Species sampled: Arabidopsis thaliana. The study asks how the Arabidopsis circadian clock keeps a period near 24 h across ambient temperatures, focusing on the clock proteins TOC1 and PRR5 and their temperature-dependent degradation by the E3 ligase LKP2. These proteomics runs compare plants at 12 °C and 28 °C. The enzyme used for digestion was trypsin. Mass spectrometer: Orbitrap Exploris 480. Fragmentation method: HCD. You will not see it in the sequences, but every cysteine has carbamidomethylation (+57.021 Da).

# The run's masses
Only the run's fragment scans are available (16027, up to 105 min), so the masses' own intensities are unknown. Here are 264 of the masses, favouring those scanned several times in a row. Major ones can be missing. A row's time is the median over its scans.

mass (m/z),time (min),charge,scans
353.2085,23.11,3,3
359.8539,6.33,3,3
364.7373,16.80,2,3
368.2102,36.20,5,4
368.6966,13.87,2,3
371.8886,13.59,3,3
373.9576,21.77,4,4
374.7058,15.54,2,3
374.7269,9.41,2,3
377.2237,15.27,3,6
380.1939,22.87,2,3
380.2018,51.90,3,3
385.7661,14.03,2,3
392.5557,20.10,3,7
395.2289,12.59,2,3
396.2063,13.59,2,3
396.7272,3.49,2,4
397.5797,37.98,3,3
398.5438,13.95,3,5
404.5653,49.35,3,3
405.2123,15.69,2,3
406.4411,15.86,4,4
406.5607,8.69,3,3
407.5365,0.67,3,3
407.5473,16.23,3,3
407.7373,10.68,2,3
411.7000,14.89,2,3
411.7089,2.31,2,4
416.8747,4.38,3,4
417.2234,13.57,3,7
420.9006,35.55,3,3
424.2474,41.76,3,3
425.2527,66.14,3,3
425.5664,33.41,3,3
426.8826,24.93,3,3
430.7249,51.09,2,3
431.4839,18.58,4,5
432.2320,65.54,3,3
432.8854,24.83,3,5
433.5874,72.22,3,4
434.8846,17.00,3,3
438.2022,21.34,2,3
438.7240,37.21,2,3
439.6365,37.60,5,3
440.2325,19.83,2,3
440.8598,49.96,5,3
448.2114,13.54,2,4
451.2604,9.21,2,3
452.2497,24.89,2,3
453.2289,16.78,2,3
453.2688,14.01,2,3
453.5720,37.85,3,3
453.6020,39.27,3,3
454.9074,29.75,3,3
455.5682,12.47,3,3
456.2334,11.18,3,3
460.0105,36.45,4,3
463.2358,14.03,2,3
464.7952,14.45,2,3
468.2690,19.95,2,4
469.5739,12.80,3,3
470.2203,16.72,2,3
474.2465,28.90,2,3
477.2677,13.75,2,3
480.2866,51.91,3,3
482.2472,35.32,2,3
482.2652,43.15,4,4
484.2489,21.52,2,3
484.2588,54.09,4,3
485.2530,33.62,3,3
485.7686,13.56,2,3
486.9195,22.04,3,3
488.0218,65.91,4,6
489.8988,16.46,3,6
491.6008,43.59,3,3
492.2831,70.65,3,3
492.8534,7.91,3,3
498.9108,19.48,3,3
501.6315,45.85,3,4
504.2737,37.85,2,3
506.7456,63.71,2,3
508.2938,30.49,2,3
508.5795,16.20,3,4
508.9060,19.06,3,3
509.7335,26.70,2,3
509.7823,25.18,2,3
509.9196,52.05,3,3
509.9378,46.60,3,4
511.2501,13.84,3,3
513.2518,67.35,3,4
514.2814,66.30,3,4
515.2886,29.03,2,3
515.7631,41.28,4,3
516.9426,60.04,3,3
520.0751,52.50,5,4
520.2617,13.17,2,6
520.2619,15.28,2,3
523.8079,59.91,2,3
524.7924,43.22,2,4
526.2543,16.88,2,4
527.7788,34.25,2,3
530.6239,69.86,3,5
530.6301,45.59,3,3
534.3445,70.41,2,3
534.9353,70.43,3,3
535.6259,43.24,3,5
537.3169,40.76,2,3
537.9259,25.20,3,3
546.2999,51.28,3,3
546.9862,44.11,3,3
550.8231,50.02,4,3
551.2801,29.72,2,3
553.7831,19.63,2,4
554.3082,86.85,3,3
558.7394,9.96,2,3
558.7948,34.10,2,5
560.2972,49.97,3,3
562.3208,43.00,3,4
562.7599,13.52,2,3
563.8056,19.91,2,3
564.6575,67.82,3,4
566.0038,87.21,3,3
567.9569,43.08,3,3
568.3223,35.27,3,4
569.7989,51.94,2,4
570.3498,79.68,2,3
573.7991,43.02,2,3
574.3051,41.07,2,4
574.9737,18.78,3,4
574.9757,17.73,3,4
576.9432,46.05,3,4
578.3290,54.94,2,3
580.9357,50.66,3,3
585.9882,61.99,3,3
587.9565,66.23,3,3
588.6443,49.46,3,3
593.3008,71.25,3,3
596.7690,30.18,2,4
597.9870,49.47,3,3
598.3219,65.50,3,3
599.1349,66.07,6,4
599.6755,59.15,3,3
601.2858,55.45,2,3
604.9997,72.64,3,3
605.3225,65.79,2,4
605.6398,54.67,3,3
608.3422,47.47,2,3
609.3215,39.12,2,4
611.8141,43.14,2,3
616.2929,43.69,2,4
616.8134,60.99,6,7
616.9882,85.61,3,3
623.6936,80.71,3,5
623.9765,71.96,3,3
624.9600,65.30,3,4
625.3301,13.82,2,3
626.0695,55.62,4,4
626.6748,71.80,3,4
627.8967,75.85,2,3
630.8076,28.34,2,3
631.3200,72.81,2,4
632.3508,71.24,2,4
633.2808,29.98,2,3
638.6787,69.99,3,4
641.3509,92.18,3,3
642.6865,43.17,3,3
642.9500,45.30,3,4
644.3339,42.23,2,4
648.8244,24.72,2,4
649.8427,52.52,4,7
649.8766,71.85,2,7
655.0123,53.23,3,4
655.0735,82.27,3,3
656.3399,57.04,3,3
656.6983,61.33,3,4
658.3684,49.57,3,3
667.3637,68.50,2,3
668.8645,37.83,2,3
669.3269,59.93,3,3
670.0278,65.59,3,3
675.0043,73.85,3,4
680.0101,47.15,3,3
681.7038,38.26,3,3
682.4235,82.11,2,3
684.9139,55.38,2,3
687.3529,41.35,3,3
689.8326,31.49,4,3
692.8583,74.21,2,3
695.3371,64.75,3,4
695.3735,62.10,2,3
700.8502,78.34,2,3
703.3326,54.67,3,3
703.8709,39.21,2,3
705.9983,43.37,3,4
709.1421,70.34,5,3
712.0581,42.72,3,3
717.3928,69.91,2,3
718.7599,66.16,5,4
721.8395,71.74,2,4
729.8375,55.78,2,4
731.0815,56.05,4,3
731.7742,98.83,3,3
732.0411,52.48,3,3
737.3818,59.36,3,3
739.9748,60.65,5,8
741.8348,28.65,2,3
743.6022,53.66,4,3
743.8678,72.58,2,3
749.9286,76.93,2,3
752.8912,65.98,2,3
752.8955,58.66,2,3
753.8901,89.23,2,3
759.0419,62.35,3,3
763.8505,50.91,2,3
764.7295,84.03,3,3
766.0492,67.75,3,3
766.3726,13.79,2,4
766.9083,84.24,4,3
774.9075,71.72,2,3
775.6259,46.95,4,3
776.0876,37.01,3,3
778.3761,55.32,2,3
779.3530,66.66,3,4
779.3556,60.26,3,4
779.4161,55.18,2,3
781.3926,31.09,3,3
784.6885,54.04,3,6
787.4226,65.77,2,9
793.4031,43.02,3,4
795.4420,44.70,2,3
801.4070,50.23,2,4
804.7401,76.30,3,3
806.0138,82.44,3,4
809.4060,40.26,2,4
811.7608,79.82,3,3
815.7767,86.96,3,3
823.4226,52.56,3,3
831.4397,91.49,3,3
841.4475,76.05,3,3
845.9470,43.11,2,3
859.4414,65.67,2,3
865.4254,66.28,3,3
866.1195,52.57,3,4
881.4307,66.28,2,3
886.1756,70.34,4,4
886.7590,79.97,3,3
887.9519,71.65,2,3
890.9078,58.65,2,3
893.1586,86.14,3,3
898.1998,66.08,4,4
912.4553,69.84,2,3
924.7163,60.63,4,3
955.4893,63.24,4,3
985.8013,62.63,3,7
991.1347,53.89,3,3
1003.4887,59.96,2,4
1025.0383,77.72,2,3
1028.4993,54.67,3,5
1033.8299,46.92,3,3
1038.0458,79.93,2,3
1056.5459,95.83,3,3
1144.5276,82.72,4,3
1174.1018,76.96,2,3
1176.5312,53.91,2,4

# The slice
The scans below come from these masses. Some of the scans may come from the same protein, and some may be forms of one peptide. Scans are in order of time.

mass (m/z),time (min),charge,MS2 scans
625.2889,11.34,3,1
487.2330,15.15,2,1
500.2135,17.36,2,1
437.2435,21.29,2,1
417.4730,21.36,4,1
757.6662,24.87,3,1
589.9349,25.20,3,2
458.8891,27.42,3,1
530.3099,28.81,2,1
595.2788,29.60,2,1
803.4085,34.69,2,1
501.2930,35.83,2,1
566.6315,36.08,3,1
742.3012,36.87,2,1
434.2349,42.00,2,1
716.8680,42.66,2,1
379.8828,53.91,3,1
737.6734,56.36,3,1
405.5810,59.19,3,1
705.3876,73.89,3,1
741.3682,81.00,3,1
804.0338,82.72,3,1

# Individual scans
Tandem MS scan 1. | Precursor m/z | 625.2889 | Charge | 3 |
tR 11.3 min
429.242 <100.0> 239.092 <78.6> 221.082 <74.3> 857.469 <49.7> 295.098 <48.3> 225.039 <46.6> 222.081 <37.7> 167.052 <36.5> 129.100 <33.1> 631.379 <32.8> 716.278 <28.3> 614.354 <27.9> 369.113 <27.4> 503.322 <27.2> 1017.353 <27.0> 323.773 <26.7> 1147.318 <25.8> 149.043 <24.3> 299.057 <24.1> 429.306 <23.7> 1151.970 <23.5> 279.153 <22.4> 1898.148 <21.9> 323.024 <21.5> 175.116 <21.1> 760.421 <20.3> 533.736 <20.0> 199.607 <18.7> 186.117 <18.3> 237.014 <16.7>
Annotated peaks: 175.116 is y1 +R, 503.322 is y4 +SKL, 631.379 is y5 +Q, 760.421 is y6 +E, 857.469 is y7 +P, 429.242 is y7(2+), 716.278 is b8, 1017.353 is b11 +GED, 614.354 is y5-NH3
Interpretation: DGEGGGKDGEDPEQSKLR, 90%
From: Protein SUPPRESSOR OF K(+) TRANSPORT GROWTH DEFECT 1 (SKD1, Q9ZNT0)

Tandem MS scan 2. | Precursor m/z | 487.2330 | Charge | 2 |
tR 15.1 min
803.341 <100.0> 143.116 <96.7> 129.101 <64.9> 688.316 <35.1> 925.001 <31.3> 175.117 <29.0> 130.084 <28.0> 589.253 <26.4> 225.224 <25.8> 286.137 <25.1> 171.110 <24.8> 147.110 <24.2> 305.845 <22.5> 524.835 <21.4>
Annotated peaks: 175.117 is y1 +R, 589.253 is y5, 688.316 is y6 +V, 803.341 is y7 +D, 171.110 is b2 +AV, 286.137 is b3 +D, 143.116 is a2
Interpretation: AVDVDDSPR, 99%
From: Two-component response regulator-like APRR7 (APRR7, Q93WK5)

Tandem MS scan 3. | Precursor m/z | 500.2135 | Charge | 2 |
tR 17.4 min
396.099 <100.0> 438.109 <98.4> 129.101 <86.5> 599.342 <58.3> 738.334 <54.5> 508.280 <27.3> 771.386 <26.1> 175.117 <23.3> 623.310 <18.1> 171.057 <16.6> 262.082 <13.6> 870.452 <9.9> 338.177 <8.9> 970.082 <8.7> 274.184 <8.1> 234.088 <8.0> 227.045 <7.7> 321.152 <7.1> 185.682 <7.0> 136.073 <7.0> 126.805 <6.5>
Annotated peaks: 175.117 is y1 +R, 338.177 is y2 +Y, 508.280 is y4 +GL, 623.310 is y5 +D, 738.334 is y6 +D, 262.082 is b2 +TC, 321.152 is y2-NH3, 234.088 is a2, 136.073 is imm. Y
Interpretation: TCDDGLYR, 99%
From: Root phototropism protein 3 (RPT3, Q9FMF5)

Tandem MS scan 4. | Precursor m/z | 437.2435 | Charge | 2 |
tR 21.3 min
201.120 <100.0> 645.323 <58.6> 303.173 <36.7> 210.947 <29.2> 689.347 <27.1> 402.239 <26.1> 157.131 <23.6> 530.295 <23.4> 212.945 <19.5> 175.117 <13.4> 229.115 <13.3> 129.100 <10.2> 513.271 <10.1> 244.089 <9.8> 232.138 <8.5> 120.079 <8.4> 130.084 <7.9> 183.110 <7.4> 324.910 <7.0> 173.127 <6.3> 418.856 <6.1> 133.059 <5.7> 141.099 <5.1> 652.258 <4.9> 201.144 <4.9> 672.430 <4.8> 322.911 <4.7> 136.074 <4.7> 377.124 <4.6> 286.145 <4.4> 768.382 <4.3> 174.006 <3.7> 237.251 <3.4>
Annotated peaks: 175.117 is y1 +R, 232.138 is y2 +G, 303.173 is y3 +A, 402.239 is y4 +V, 201.120 is b2 +IS, 286.145 is y3-NH3, 183.110 is b2-H2O, 173.127 is a2
Interpretation: ISSPSVAGR, 55%; else LASEAVQR, 45%
From: Presequence protease 1, chloroplastic/mitochondrial (PREP1, Q9LJL3), if the peptide is right

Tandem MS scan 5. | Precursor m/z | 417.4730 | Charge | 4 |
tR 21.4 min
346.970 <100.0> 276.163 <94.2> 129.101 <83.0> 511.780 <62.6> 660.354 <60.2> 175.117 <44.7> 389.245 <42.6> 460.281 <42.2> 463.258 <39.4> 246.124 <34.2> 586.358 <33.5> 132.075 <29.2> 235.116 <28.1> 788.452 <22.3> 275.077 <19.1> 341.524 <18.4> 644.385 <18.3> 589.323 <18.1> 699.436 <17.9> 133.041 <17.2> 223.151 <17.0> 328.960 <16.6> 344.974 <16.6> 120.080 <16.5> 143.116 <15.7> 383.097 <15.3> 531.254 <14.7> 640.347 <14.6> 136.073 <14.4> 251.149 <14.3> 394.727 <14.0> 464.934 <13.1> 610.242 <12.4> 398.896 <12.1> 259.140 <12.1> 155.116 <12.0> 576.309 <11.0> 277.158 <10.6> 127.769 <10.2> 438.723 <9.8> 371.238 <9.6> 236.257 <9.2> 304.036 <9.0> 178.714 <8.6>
Annotated peaks: 175.117 is y1 +R, 276.163 is y2 +T, 389.245 is y3 +L, 460.281 is y4 +A, 589.323 is y5 +E, 660.354 is y6 +A, 788.452 is y7 +K, 394.727 is y7(2+), 463.258 is y8(2+) +H, 511.780 is y9(2+) +P, 341.524 is y9(3+), 576.309 is y10(2+) +E, 640.347 is y11(2+) +K, 464.934 is y12(3+) +L, 275.077 is b2 +NC, 259.140 is y2-NH3, 371.238 is y3-H2O, 531.254 is b9-NH3(2+), 235.116 is PH internal, 133.041 is imm. C(cam)
Interpretation: NCLKEPHKAEALTR, 99%
From: ATP synthase subunit epsilon, mitochondrial (At1g51650, Q96253)

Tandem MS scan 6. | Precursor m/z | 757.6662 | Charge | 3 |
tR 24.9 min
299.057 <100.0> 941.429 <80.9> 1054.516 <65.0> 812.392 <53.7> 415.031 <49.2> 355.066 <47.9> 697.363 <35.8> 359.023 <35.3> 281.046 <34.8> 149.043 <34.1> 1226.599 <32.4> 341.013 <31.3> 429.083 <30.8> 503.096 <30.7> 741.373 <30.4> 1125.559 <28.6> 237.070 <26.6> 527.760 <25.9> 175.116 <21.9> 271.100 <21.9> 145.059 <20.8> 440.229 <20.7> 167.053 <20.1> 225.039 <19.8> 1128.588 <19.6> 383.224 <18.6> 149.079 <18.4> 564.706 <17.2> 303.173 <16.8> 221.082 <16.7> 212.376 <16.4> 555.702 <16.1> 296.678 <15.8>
Annotated peaks: 175.116 is y1 +R, 303.173 is y2 +Q, 440.229 is y3 +H, 697.363 is y6 +GSI, 812.392 is y7 +D, 941.429 is y8 +E, 1054.516 is y9 +I, 527.760 is y9(2+), 1125.559 is y10 +A, 1226.599 is y11 +T, 145.059 is b2 +SG
Interpretation: SGGNGGEDENQTAIEDGSIHQR, 90%
From: Uncharacterized protein At4g26450 (At4g26450, P0CB21)

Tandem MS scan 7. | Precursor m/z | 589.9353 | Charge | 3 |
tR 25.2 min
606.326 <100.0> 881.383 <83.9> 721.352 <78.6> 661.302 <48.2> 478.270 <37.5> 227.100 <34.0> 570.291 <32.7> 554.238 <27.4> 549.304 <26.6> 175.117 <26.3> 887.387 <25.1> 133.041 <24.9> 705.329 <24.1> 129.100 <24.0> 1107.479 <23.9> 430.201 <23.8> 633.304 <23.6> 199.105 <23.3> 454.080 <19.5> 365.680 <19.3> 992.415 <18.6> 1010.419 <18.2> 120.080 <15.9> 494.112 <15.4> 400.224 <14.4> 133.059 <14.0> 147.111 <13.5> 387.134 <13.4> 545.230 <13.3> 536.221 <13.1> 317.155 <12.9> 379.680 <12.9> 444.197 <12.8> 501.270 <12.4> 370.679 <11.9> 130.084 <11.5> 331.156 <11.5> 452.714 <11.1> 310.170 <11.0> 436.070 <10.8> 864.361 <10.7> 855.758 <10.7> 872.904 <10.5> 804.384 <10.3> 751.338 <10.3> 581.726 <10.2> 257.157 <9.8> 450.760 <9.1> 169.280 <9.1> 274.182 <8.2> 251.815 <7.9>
Annotated peaks: 175.117 is y1 +R, 274.182 is y2 +V, 478.270 is y4 +GF, 549.304 is y5 +A, 606.326 is y6 +G, 721.352 is y7 +D, 881.383 is y8 +C, 1010.419 is y9 +E, 1107.479 is y10 +P, 554.238 is y10(2+), 400.224 is b3 +RKD, 501.270 is b4 +T, 661.302 is b5 +C, 331.156 is b5(2+), 379.680 is b6(2+) +P, 887.387 is b7 +E, 444.197 is b7(2+), 581.726 is b9(2+) +CD, 257.157 is y2-NH3, 864.361 is y8-NH3, 992.415 is y9-H2O, 545.230 is y10-H2O(2+), 370.679 is b6-H2O(2+), 633.304 is a5, 199.105 is PE-CO internal, 227.100 is PE internal, 120.080 is imm. F, 133.041 is imm. C(cam)
Interpretation: RKDTCPECDGAGFVR, 99%
From: Transmembrane protein (AN1_LOCUS21006, A0A654FXJ4)

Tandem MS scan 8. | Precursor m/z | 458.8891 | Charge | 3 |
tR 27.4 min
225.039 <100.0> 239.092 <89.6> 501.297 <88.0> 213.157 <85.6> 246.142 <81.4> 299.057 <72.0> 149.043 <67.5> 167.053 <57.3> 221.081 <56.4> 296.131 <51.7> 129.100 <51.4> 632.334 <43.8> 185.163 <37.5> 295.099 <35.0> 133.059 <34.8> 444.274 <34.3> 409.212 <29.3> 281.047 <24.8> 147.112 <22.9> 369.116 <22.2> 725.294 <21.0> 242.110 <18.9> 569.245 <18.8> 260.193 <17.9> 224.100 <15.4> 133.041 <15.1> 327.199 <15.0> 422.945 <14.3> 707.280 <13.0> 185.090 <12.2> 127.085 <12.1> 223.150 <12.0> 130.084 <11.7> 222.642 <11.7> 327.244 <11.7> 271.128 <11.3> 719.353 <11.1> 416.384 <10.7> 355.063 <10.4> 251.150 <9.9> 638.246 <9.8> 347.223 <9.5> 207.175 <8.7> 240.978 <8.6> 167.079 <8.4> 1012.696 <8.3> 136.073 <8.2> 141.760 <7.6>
Annotated peaks: 147.112 is y1 +K, 260.193 is y2 +I, 347.223 is y3 +S, 444.274 is y4 +P, 222.642 is y4(2+), 501.297 is y5 +G, 251.150 is y5(2+), 632.334 is y6 +M, 296.131 is b3 +SAH, 409.212 is b4 +I, 569.245 is b5 +C, 129.100 is y1-H2O, 130.084 is y1-NH3, 725.294 is b7-H2O, 224.100 is GPS-H2O internal, 242.110 is GPS internal, 133.041 is imm. C(cam)
Interpretation: SAHICSSMGPSIK, 99%
From: Large ribosomal subunit protein uL1c (RPL1, Q9LY66)

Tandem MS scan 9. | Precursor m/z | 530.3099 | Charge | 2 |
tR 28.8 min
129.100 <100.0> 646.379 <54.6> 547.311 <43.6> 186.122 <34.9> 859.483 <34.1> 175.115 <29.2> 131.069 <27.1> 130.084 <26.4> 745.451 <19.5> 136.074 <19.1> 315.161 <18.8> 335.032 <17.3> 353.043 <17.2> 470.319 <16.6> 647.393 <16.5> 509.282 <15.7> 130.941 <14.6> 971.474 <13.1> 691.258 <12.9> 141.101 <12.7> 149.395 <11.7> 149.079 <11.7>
Annotated peaks: 175.115 is y1 +R, 547.311 is y5, 646.379 is y6 +V, 745.451 is y7 +V, 859.483 is y8 +N, 315.161 is b3 +VTN
Interpretation: VTNVVTVTAR, 90%
From: TOG domain-containing protein (C24_LOCUS22139, A0A5S9Y454)

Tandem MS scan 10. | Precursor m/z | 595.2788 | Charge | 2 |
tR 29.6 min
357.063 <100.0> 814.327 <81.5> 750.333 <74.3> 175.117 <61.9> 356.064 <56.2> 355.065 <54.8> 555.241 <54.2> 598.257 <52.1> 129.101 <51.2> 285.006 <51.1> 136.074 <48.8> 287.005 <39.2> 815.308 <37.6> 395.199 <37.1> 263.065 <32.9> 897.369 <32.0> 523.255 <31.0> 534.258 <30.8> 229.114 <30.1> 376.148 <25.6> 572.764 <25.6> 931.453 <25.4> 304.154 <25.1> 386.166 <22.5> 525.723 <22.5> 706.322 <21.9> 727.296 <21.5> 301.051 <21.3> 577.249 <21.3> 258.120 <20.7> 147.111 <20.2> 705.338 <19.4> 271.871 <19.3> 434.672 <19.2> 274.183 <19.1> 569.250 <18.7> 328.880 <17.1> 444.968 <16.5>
Annotated peaks: none
Interpretation: no peptide assigned

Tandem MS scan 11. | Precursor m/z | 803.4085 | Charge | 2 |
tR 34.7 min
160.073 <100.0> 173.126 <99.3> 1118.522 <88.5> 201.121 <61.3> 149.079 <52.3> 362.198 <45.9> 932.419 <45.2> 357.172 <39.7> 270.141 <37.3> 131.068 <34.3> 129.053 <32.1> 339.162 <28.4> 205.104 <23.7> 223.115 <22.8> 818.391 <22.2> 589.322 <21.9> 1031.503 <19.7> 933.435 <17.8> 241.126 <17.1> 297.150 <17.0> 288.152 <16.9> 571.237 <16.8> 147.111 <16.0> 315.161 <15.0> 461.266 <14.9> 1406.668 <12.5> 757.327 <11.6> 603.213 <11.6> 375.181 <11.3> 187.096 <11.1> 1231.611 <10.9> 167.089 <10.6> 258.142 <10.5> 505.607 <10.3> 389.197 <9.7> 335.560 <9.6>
Annotated peaks: 147.111 is y1 +K, 362.198 is y3 +SQ, 461.266 is y4 +V, 589.322 is y5 +Q, 818.391 is y7 +ND, 932.419 is y8 +N, 1031.503 is y9 +V, 1118.522 is y10 +S, 1231.611 is y11 +L, 201.121 is b2 +SI, 288.152 is b3 +S, 375.181 is b4 +S, 258.142 is y2-NH3, 270.141 is b3-H2O, 357.172 is b4-H2O, 173.126 is a2, 297.150 is QVS-H2O internal, 315.161 is QVS internal
Interpretation: SISSLSVNNDQVSQK, 99%
From: DNA-directed RNA polymerase subunit beta'' (rpoC2, P56764)

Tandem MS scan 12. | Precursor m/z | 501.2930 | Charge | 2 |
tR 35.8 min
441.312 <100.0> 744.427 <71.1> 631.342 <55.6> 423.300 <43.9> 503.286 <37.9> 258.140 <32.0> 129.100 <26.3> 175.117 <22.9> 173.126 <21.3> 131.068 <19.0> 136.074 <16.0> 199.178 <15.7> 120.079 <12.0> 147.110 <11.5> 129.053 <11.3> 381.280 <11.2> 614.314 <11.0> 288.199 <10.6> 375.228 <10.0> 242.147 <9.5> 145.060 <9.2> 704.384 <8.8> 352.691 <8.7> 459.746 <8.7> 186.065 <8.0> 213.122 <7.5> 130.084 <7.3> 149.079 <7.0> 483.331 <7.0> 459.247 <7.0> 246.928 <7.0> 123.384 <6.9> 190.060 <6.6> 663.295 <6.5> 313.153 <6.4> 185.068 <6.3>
Annotated peaks: 175.117 is y1 +R, 288.199 is y2 +L, 375.228 is y3 +S, 503.286 is y4 +Q, 631.342 is y5 +Q, 744.427 is y6 +L, 145.060 is b2 +SG, 258.140 is b3 +I, 614.314 is y5-NH3
Interpretation: SGILQQSLR, 99%
From: DNA-directed RNA polymerase subunit beta'' (rpoC2, P56764)

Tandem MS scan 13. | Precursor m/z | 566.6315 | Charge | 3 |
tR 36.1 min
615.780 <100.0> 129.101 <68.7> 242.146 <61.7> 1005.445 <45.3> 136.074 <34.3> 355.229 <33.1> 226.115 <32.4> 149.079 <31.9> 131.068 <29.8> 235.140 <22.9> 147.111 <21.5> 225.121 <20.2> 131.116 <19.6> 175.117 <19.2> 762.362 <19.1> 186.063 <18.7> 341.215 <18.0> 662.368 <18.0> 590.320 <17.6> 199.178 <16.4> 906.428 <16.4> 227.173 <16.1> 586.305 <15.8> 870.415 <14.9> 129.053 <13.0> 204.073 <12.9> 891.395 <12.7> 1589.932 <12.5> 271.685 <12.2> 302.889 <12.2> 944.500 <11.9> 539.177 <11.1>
Annotated peaks: 175.117 is y1 +R, 590.320 is y5, 762.362 is y7 +GD, 891.395 is y8 +E, 1005.445 is y9 +N, 615.780 is y11(2+) +PQ, 242.146 is b2 +IQ, 355.229 is b3 +L, 225.121 is b2-NH3
Interpretation: IQLIPQNEGDASKER, 99%
From: hypothetical protein (AT9943_LOCUS2835, A0A7G2DXR5)

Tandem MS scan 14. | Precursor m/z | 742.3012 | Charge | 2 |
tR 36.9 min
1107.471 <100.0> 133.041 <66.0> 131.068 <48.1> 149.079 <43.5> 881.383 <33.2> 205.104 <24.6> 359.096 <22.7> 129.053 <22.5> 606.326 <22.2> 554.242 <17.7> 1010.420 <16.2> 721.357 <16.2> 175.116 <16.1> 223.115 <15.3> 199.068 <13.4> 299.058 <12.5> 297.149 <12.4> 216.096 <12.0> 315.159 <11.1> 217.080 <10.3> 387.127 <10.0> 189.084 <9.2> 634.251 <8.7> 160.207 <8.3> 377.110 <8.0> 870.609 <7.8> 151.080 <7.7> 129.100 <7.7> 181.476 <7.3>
Relative to scan 7, this peptide measures about 284.20 Da lighter. Recurring here: that scan's y1, y6, y7, y8, y9, y10 and y10(2+). Shifted by that mass: that scan's b4 to 217.080 (b2 here), b5 to 377.110 (b3 here).
Annotated peaks: 175.116 is y1 +R, 606.326 is y6, 721.357 is y7 +D, 881.383 is y8 +C, 1010.420 is y9 +E, 1107.471 is y10 +P, 554.242 is y10(2+), 634.251 is y11(2+) +C, 217.080 is b2 +DT, 377.110 is b3 +C, 199.068 is b2-H2O, 359.096 is b3-H2O, 189.084 is a2, 387.127 is CPE internal, 133.041 is imm. C(cam)
Interpretation: DTCPECDGAGFVR, 99%
From: Transmembrane protein (AN1_LOCUS21006, A0A654FXJ4)

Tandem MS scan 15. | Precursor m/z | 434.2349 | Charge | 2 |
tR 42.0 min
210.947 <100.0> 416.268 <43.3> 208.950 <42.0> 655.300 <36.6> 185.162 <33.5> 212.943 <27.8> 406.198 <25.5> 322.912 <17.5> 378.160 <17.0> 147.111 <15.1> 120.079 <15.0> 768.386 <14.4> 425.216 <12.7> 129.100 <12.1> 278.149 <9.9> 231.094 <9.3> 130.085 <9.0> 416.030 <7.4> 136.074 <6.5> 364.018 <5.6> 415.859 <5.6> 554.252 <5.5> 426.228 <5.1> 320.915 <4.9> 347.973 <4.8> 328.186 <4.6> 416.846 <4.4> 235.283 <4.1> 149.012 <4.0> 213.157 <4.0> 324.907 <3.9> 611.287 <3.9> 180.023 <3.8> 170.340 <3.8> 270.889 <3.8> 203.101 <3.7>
Annotated peaks: 147.111 is y1 +K, 278.149 is y2 +M, 425.216 is y3 +F, 554.252 is y4 +E, 655.300 is y5 +T, 768.386 is y6 +L, 213.157 is b2 +VL, 129.100 is y1-H2O, 130.085 is y1-NH3, 185.162 is a2, 378.160 is TEF internal, 120.079 is imm. F
Interpretation: VLTEFMK, 99%
From: Trigger factor-like protein TIG, Chloroplastic (TIG, Q8S9L5)

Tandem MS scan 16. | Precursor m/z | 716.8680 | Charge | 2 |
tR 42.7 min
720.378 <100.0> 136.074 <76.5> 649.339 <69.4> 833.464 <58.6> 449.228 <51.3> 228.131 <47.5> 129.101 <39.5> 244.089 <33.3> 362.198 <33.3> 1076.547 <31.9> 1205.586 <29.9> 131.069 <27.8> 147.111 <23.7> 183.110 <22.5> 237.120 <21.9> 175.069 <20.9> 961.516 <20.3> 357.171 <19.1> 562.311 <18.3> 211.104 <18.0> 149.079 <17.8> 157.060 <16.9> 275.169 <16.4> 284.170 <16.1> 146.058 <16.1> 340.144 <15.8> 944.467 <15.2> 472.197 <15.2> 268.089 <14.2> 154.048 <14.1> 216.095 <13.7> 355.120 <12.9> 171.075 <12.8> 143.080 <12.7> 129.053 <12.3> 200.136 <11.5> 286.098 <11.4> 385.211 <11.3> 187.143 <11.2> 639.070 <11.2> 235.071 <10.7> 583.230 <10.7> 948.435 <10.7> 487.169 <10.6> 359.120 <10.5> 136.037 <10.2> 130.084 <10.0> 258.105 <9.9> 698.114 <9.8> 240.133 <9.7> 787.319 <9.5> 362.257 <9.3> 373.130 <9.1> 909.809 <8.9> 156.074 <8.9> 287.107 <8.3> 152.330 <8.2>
Annotated peaks: 147.111 is y1 +K, 275.169 is y2 +Q, 362.198 is y3 +S, 449.228 is y4 +S, 562.311 is y5 +L, 649.339 is y6 +S, 720.378 is y7 +A, 833.464 is y8 +L, 961.516 is y9 +Q, 1076.547 is y10 +D, 1205.586 is y11 +E, 228.131 is b2 +LN, 357.171 is b3 +E, 472.197 is b4 +D, 129.101 is y1-H2O, 130.084 is y1-NH3, 211.104 is b2-NH3, 340.144 is b3-NH3, 583.230 is b5-NH3, 200.136 is a2, 157.060 is SS-H2O internal, 175.069 is SS internal, 216.095 is SQ internal, 244.089 is NE internal, 355.120 is EDQ-H2O internal, 373.130 is EDQ internal, 487.169 is NEDQ internal
Interpretation: LNEDQLASLSSQK, 99%
From: Trigger factor-like protein TIG, Chloroplastic (TIG, Q8S9L5)

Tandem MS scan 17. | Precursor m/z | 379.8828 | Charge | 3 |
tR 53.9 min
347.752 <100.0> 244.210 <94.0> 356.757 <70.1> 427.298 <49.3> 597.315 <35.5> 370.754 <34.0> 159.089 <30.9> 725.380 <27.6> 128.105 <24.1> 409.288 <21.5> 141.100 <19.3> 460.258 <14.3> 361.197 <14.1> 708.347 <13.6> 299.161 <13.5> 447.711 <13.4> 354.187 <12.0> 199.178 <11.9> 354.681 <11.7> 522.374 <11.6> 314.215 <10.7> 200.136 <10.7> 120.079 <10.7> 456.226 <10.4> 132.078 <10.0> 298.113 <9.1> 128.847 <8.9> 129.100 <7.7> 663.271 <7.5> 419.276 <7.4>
Annotated peaks: 361.197 is y2 +WR, 460.258 is y3 +V, 597.315 is y4 +H, 299.161 is y4(2+), 725.380 is y5 +Q, 456.226 is y6(2+) +W, 708.347 is y5-NH3, 354.681 is y5-NH3(2+), 447.711 is y6-NH3(2+), 199.178 is a2, 159.089 is imm. W
Interpretation: ILWQHVWR, 99%
From: Two-component response regulator-like APRR7 (APRR7, Q93WK5)

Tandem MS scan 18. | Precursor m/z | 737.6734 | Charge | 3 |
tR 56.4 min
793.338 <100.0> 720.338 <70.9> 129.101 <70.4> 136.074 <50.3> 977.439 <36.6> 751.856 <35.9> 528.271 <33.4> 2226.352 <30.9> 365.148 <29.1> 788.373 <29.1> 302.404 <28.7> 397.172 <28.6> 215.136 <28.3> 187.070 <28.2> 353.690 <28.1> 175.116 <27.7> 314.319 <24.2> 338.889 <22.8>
Annotated peaks: 175.116 is y1 +R, 793.338 is y6, 397.172 is y6(2+), 528.271 is b5, 136.074 is imm. Y
Interpretation: KQEAAPYMGIDDVPDYNER, 60%; else none of these, 40%
From: Uncharacterized protein At4g26450 (At4g26450, P0CB21), if the peptide is right

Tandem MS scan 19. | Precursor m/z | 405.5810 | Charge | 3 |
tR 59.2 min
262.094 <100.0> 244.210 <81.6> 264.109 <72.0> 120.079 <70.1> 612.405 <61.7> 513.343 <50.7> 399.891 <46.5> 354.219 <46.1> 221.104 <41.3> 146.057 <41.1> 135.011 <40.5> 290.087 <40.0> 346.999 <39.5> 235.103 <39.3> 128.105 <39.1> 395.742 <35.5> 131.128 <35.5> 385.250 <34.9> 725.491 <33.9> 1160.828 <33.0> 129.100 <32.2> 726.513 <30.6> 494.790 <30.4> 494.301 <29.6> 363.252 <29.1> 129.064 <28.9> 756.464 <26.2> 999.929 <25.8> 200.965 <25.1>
Annotated peaks: 385.250 is y3 +PIR, 513.343 is y4 +K, 612.405 is y5 +V, 725.491 is y6 +L, 363.252 is y6(2+), 494.301 is y8(2+) +DF, 129.064 is b2 +GA, 399.891 is parent-NH3(3+), 120.079 is imm. F
Interpretation: GAVDFLVKPIR, 99%
From: Two-component response regulator-like APRR7 (APRR7, Q93WK5) (or a close relative)

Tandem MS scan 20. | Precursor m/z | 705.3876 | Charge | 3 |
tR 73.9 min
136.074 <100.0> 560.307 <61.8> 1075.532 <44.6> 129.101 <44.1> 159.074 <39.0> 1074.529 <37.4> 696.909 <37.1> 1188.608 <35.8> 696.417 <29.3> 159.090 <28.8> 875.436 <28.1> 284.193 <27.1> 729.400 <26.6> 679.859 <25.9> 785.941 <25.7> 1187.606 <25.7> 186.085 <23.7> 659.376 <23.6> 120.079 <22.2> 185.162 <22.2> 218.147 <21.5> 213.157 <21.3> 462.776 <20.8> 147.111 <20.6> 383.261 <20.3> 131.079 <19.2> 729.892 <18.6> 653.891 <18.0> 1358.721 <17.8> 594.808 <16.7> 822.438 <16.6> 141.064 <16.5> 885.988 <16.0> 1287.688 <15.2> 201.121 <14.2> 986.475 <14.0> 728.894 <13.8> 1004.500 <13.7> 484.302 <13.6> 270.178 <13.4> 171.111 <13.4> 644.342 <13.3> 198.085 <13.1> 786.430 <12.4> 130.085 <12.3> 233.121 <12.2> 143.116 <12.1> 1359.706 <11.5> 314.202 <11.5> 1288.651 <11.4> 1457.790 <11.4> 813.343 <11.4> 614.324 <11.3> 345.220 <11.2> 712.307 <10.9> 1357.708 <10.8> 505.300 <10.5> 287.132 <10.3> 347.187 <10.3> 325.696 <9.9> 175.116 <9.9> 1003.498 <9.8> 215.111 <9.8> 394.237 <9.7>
Annotated peaks: 147.111 is y1 +K, 218.147 is y2 +A, 347.187 is y3 +E, 875.436 is y8, 1004.500 is y9 +Q[Deamidated], 1075.532 is y10 +A, 1188.608 is y11 +L, 594.808 is y11(2+), 1287.688 is y12 +V, 644.342 is y12(2+), 1358.721 is y13 +A, 679.859 is y13(2+), 1457.790 is y14 +V, 729.400 is y14(2+), 785.941 is y15(2+) +I, 885.988 is y17(2+) +TV, 159.074 is b2 +GT, 129.101 is y1-H2O, 130.085 is y1-NH3, 201.121 is y2-NH3, 986.475 is y9-H2O, 141.064 is b2-H2O, 198.085 is b3-H2O, 131.079 is a2
Interpretation: GTGQTVIVAVLAQ[Deamidated]GEKVDEAK, 85%; else none of these, 15%
From: Large ribosomal subunit protein uL1c (RPL1, Q9LY66)

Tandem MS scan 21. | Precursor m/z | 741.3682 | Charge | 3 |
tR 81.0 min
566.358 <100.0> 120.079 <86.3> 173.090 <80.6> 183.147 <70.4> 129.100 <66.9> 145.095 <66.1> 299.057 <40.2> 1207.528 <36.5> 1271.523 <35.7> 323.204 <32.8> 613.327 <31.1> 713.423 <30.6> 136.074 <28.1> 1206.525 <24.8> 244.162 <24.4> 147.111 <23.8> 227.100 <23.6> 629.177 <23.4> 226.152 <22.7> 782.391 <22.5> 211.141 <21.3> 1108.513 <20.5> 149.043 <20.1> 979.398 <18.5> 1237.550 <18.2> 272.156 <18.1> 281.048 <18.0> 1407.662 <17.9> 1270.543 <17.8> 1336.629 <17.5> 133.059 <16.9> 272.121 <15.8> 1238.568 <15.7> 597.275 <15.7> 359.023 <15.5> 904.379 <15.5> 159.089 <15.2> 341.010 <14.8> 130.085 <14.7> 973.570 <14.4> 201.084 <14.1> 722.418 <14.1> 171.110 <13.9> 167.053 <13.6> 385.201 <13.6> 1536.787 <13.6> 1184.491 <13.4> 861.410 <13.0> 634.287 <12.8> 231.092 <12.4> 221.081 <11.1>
Annotated peaks: 147.111 is y1 +K, 597.275 is y5, 782.391 is y7 +GK, 1108.513 is y9 +YY, 1237.550 is y10 +E, 1336.629 is y11 +V, 1407.662 is y12 +A, 173.090 is b2 +TA, 272.156 is b3 +V, 129.100 is y1-H2O, 130.085 is y1-NH3, 145.095 is a2, 244.162 is a3, 272.121 is AEA internal, 385.201 is LAEA internal, 136.074 is imm. Y
Interpretation: TAVTELAEAVEYYGKYDTAK, 90%
From: Uncharacterized protein At2g20950 (At2g20950, Q9SKR6)

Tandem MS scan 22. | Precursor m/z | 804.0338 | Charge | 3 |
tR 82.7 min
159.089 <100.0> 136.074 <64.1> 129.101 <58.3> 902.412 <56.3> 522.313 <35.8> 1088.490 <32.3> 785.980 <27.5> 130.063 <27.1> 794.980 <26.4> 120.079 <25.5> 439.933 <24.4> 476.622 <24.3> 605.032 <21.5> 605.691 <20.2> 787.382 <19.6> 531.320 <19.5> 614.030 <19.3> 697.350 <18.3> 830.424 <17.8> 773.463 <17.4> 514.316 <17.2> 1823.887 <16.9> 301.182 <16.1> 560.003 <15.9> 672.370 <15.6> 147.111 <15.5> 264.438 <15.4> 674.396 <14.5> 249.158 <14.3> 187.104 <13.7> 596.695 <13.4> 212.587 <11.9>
Annotated peaks: 147.111 is y1 +K, 301.182 is y3 +GP, 672.370 is y7, 787.382 is y8 +D, 902.412 is y9 +D, 1088.490 is y10 +W, 129.101 is y1-H2O, 830.424 is b7-H2O, 249.158 is a2, 136.074 is imm. Y, 159.089 is imm. W
Interpretation: YLDELTLNDNMWDDGNSLGPK, 90%
From: Proteasome subunit beta type-4 (PBG1, Q7DLR9)

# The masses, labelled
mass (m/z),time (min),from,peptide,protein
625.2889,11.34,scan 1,DGEGGGKDGEDPEQSKLR,SKD1
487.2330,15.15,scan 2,AVDVDDSPR,APRR7
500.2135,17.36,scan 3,TCDDGLYR,RPT3
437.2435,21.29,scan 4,ISSPSVAGR (uncertain),"PREP1, if the peptide is right"
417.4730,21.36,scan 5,NCLKEPHKAEALTR,At1g51650
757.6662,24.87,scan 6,SGGNGGEDENQTAIEDGSIHQR,At4g26450
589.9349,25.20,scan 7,RKDTCPECDGAGFVR,Transmembrane protein (A0A654FXJ4)
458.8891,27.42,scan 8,SAHICSSMGPSIK,RPL1
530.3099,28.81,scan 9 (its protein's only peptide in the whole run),VTNVVTVTAR,TOG domain-containing protein (A0A5S9Y454) (rests on one peptide)
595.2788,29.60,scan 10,unassigned,-
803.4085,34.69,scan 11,SISSLSVNNDQVSQK,rpoC2
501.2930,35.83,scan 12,SGILQQSLR,rpoC2
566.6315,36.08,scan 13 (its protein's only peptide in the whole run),IQLIPQNEGDASKER,hypothetical protein (A0A7G2DXR5) (rests on one peptide)
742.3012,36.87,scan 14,DTCPECDGAGFVR,Transmembrane protein (A0A654FXJ4)
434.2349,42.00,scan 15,VLTEFMK,TIG
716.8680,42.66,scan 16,LNEDQLASLSSQK,TIG
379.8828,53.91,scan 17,ILWQHVWR,APRR7
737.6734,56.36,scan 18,KQEAAPYMGIDDVPDYNER (uncertain),"At4g26450, if the peptide is right"
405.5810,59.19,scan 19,GAVDFLVKPIR,APRR7 (or a close relative)
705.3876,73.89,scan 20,GTGQTVIVAVLAQ[Deamidated]GEKVDEAK,RPL1
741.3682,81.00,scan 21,TAVTELAEAVEYYGKYDTAK,Uncharacterized protein At2g20950 (Q9SKR6)
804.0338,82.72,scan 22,YLDELTLNDNMWDDGNSLGPK,PBG1

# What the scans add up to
- Scans 2, 17 and 19: 3 peptides of Two-component response regulator-like APRR7 (APRR7, Q93WK5). These scans cover residues 175-185, 191-198 and 264-272 of its 727 residues. 1 of the peptides could also come from a close relative.
- Scans 7 and 14: 2 peptides of Transmembrane protein (AN1_LOCUS21006, A0A654FXJ4). These scans cover residues 80-94 of its 129 residues.
- Scans 8 and 20: 2 peptides of Large ribosomal subunit protein uL1c (RPL1, Q9LY66). These scans cover residues 176-196 and 319-331 of its 346 residues.
- Scans 11 and 12: 2 peptides of DNA-directed RNA polymerase subunit beta'' (rpoC2, P56764). These scans cover residues 511-525 and 906-914 of its 1376 residues.
- Scans 15 and 16: 2 peptides of Trigger factor-like protein TIG, Chloroplastic (TIG, Q8S9L5). These scans cover residues 126-132 and 445-457 of its 547 residues.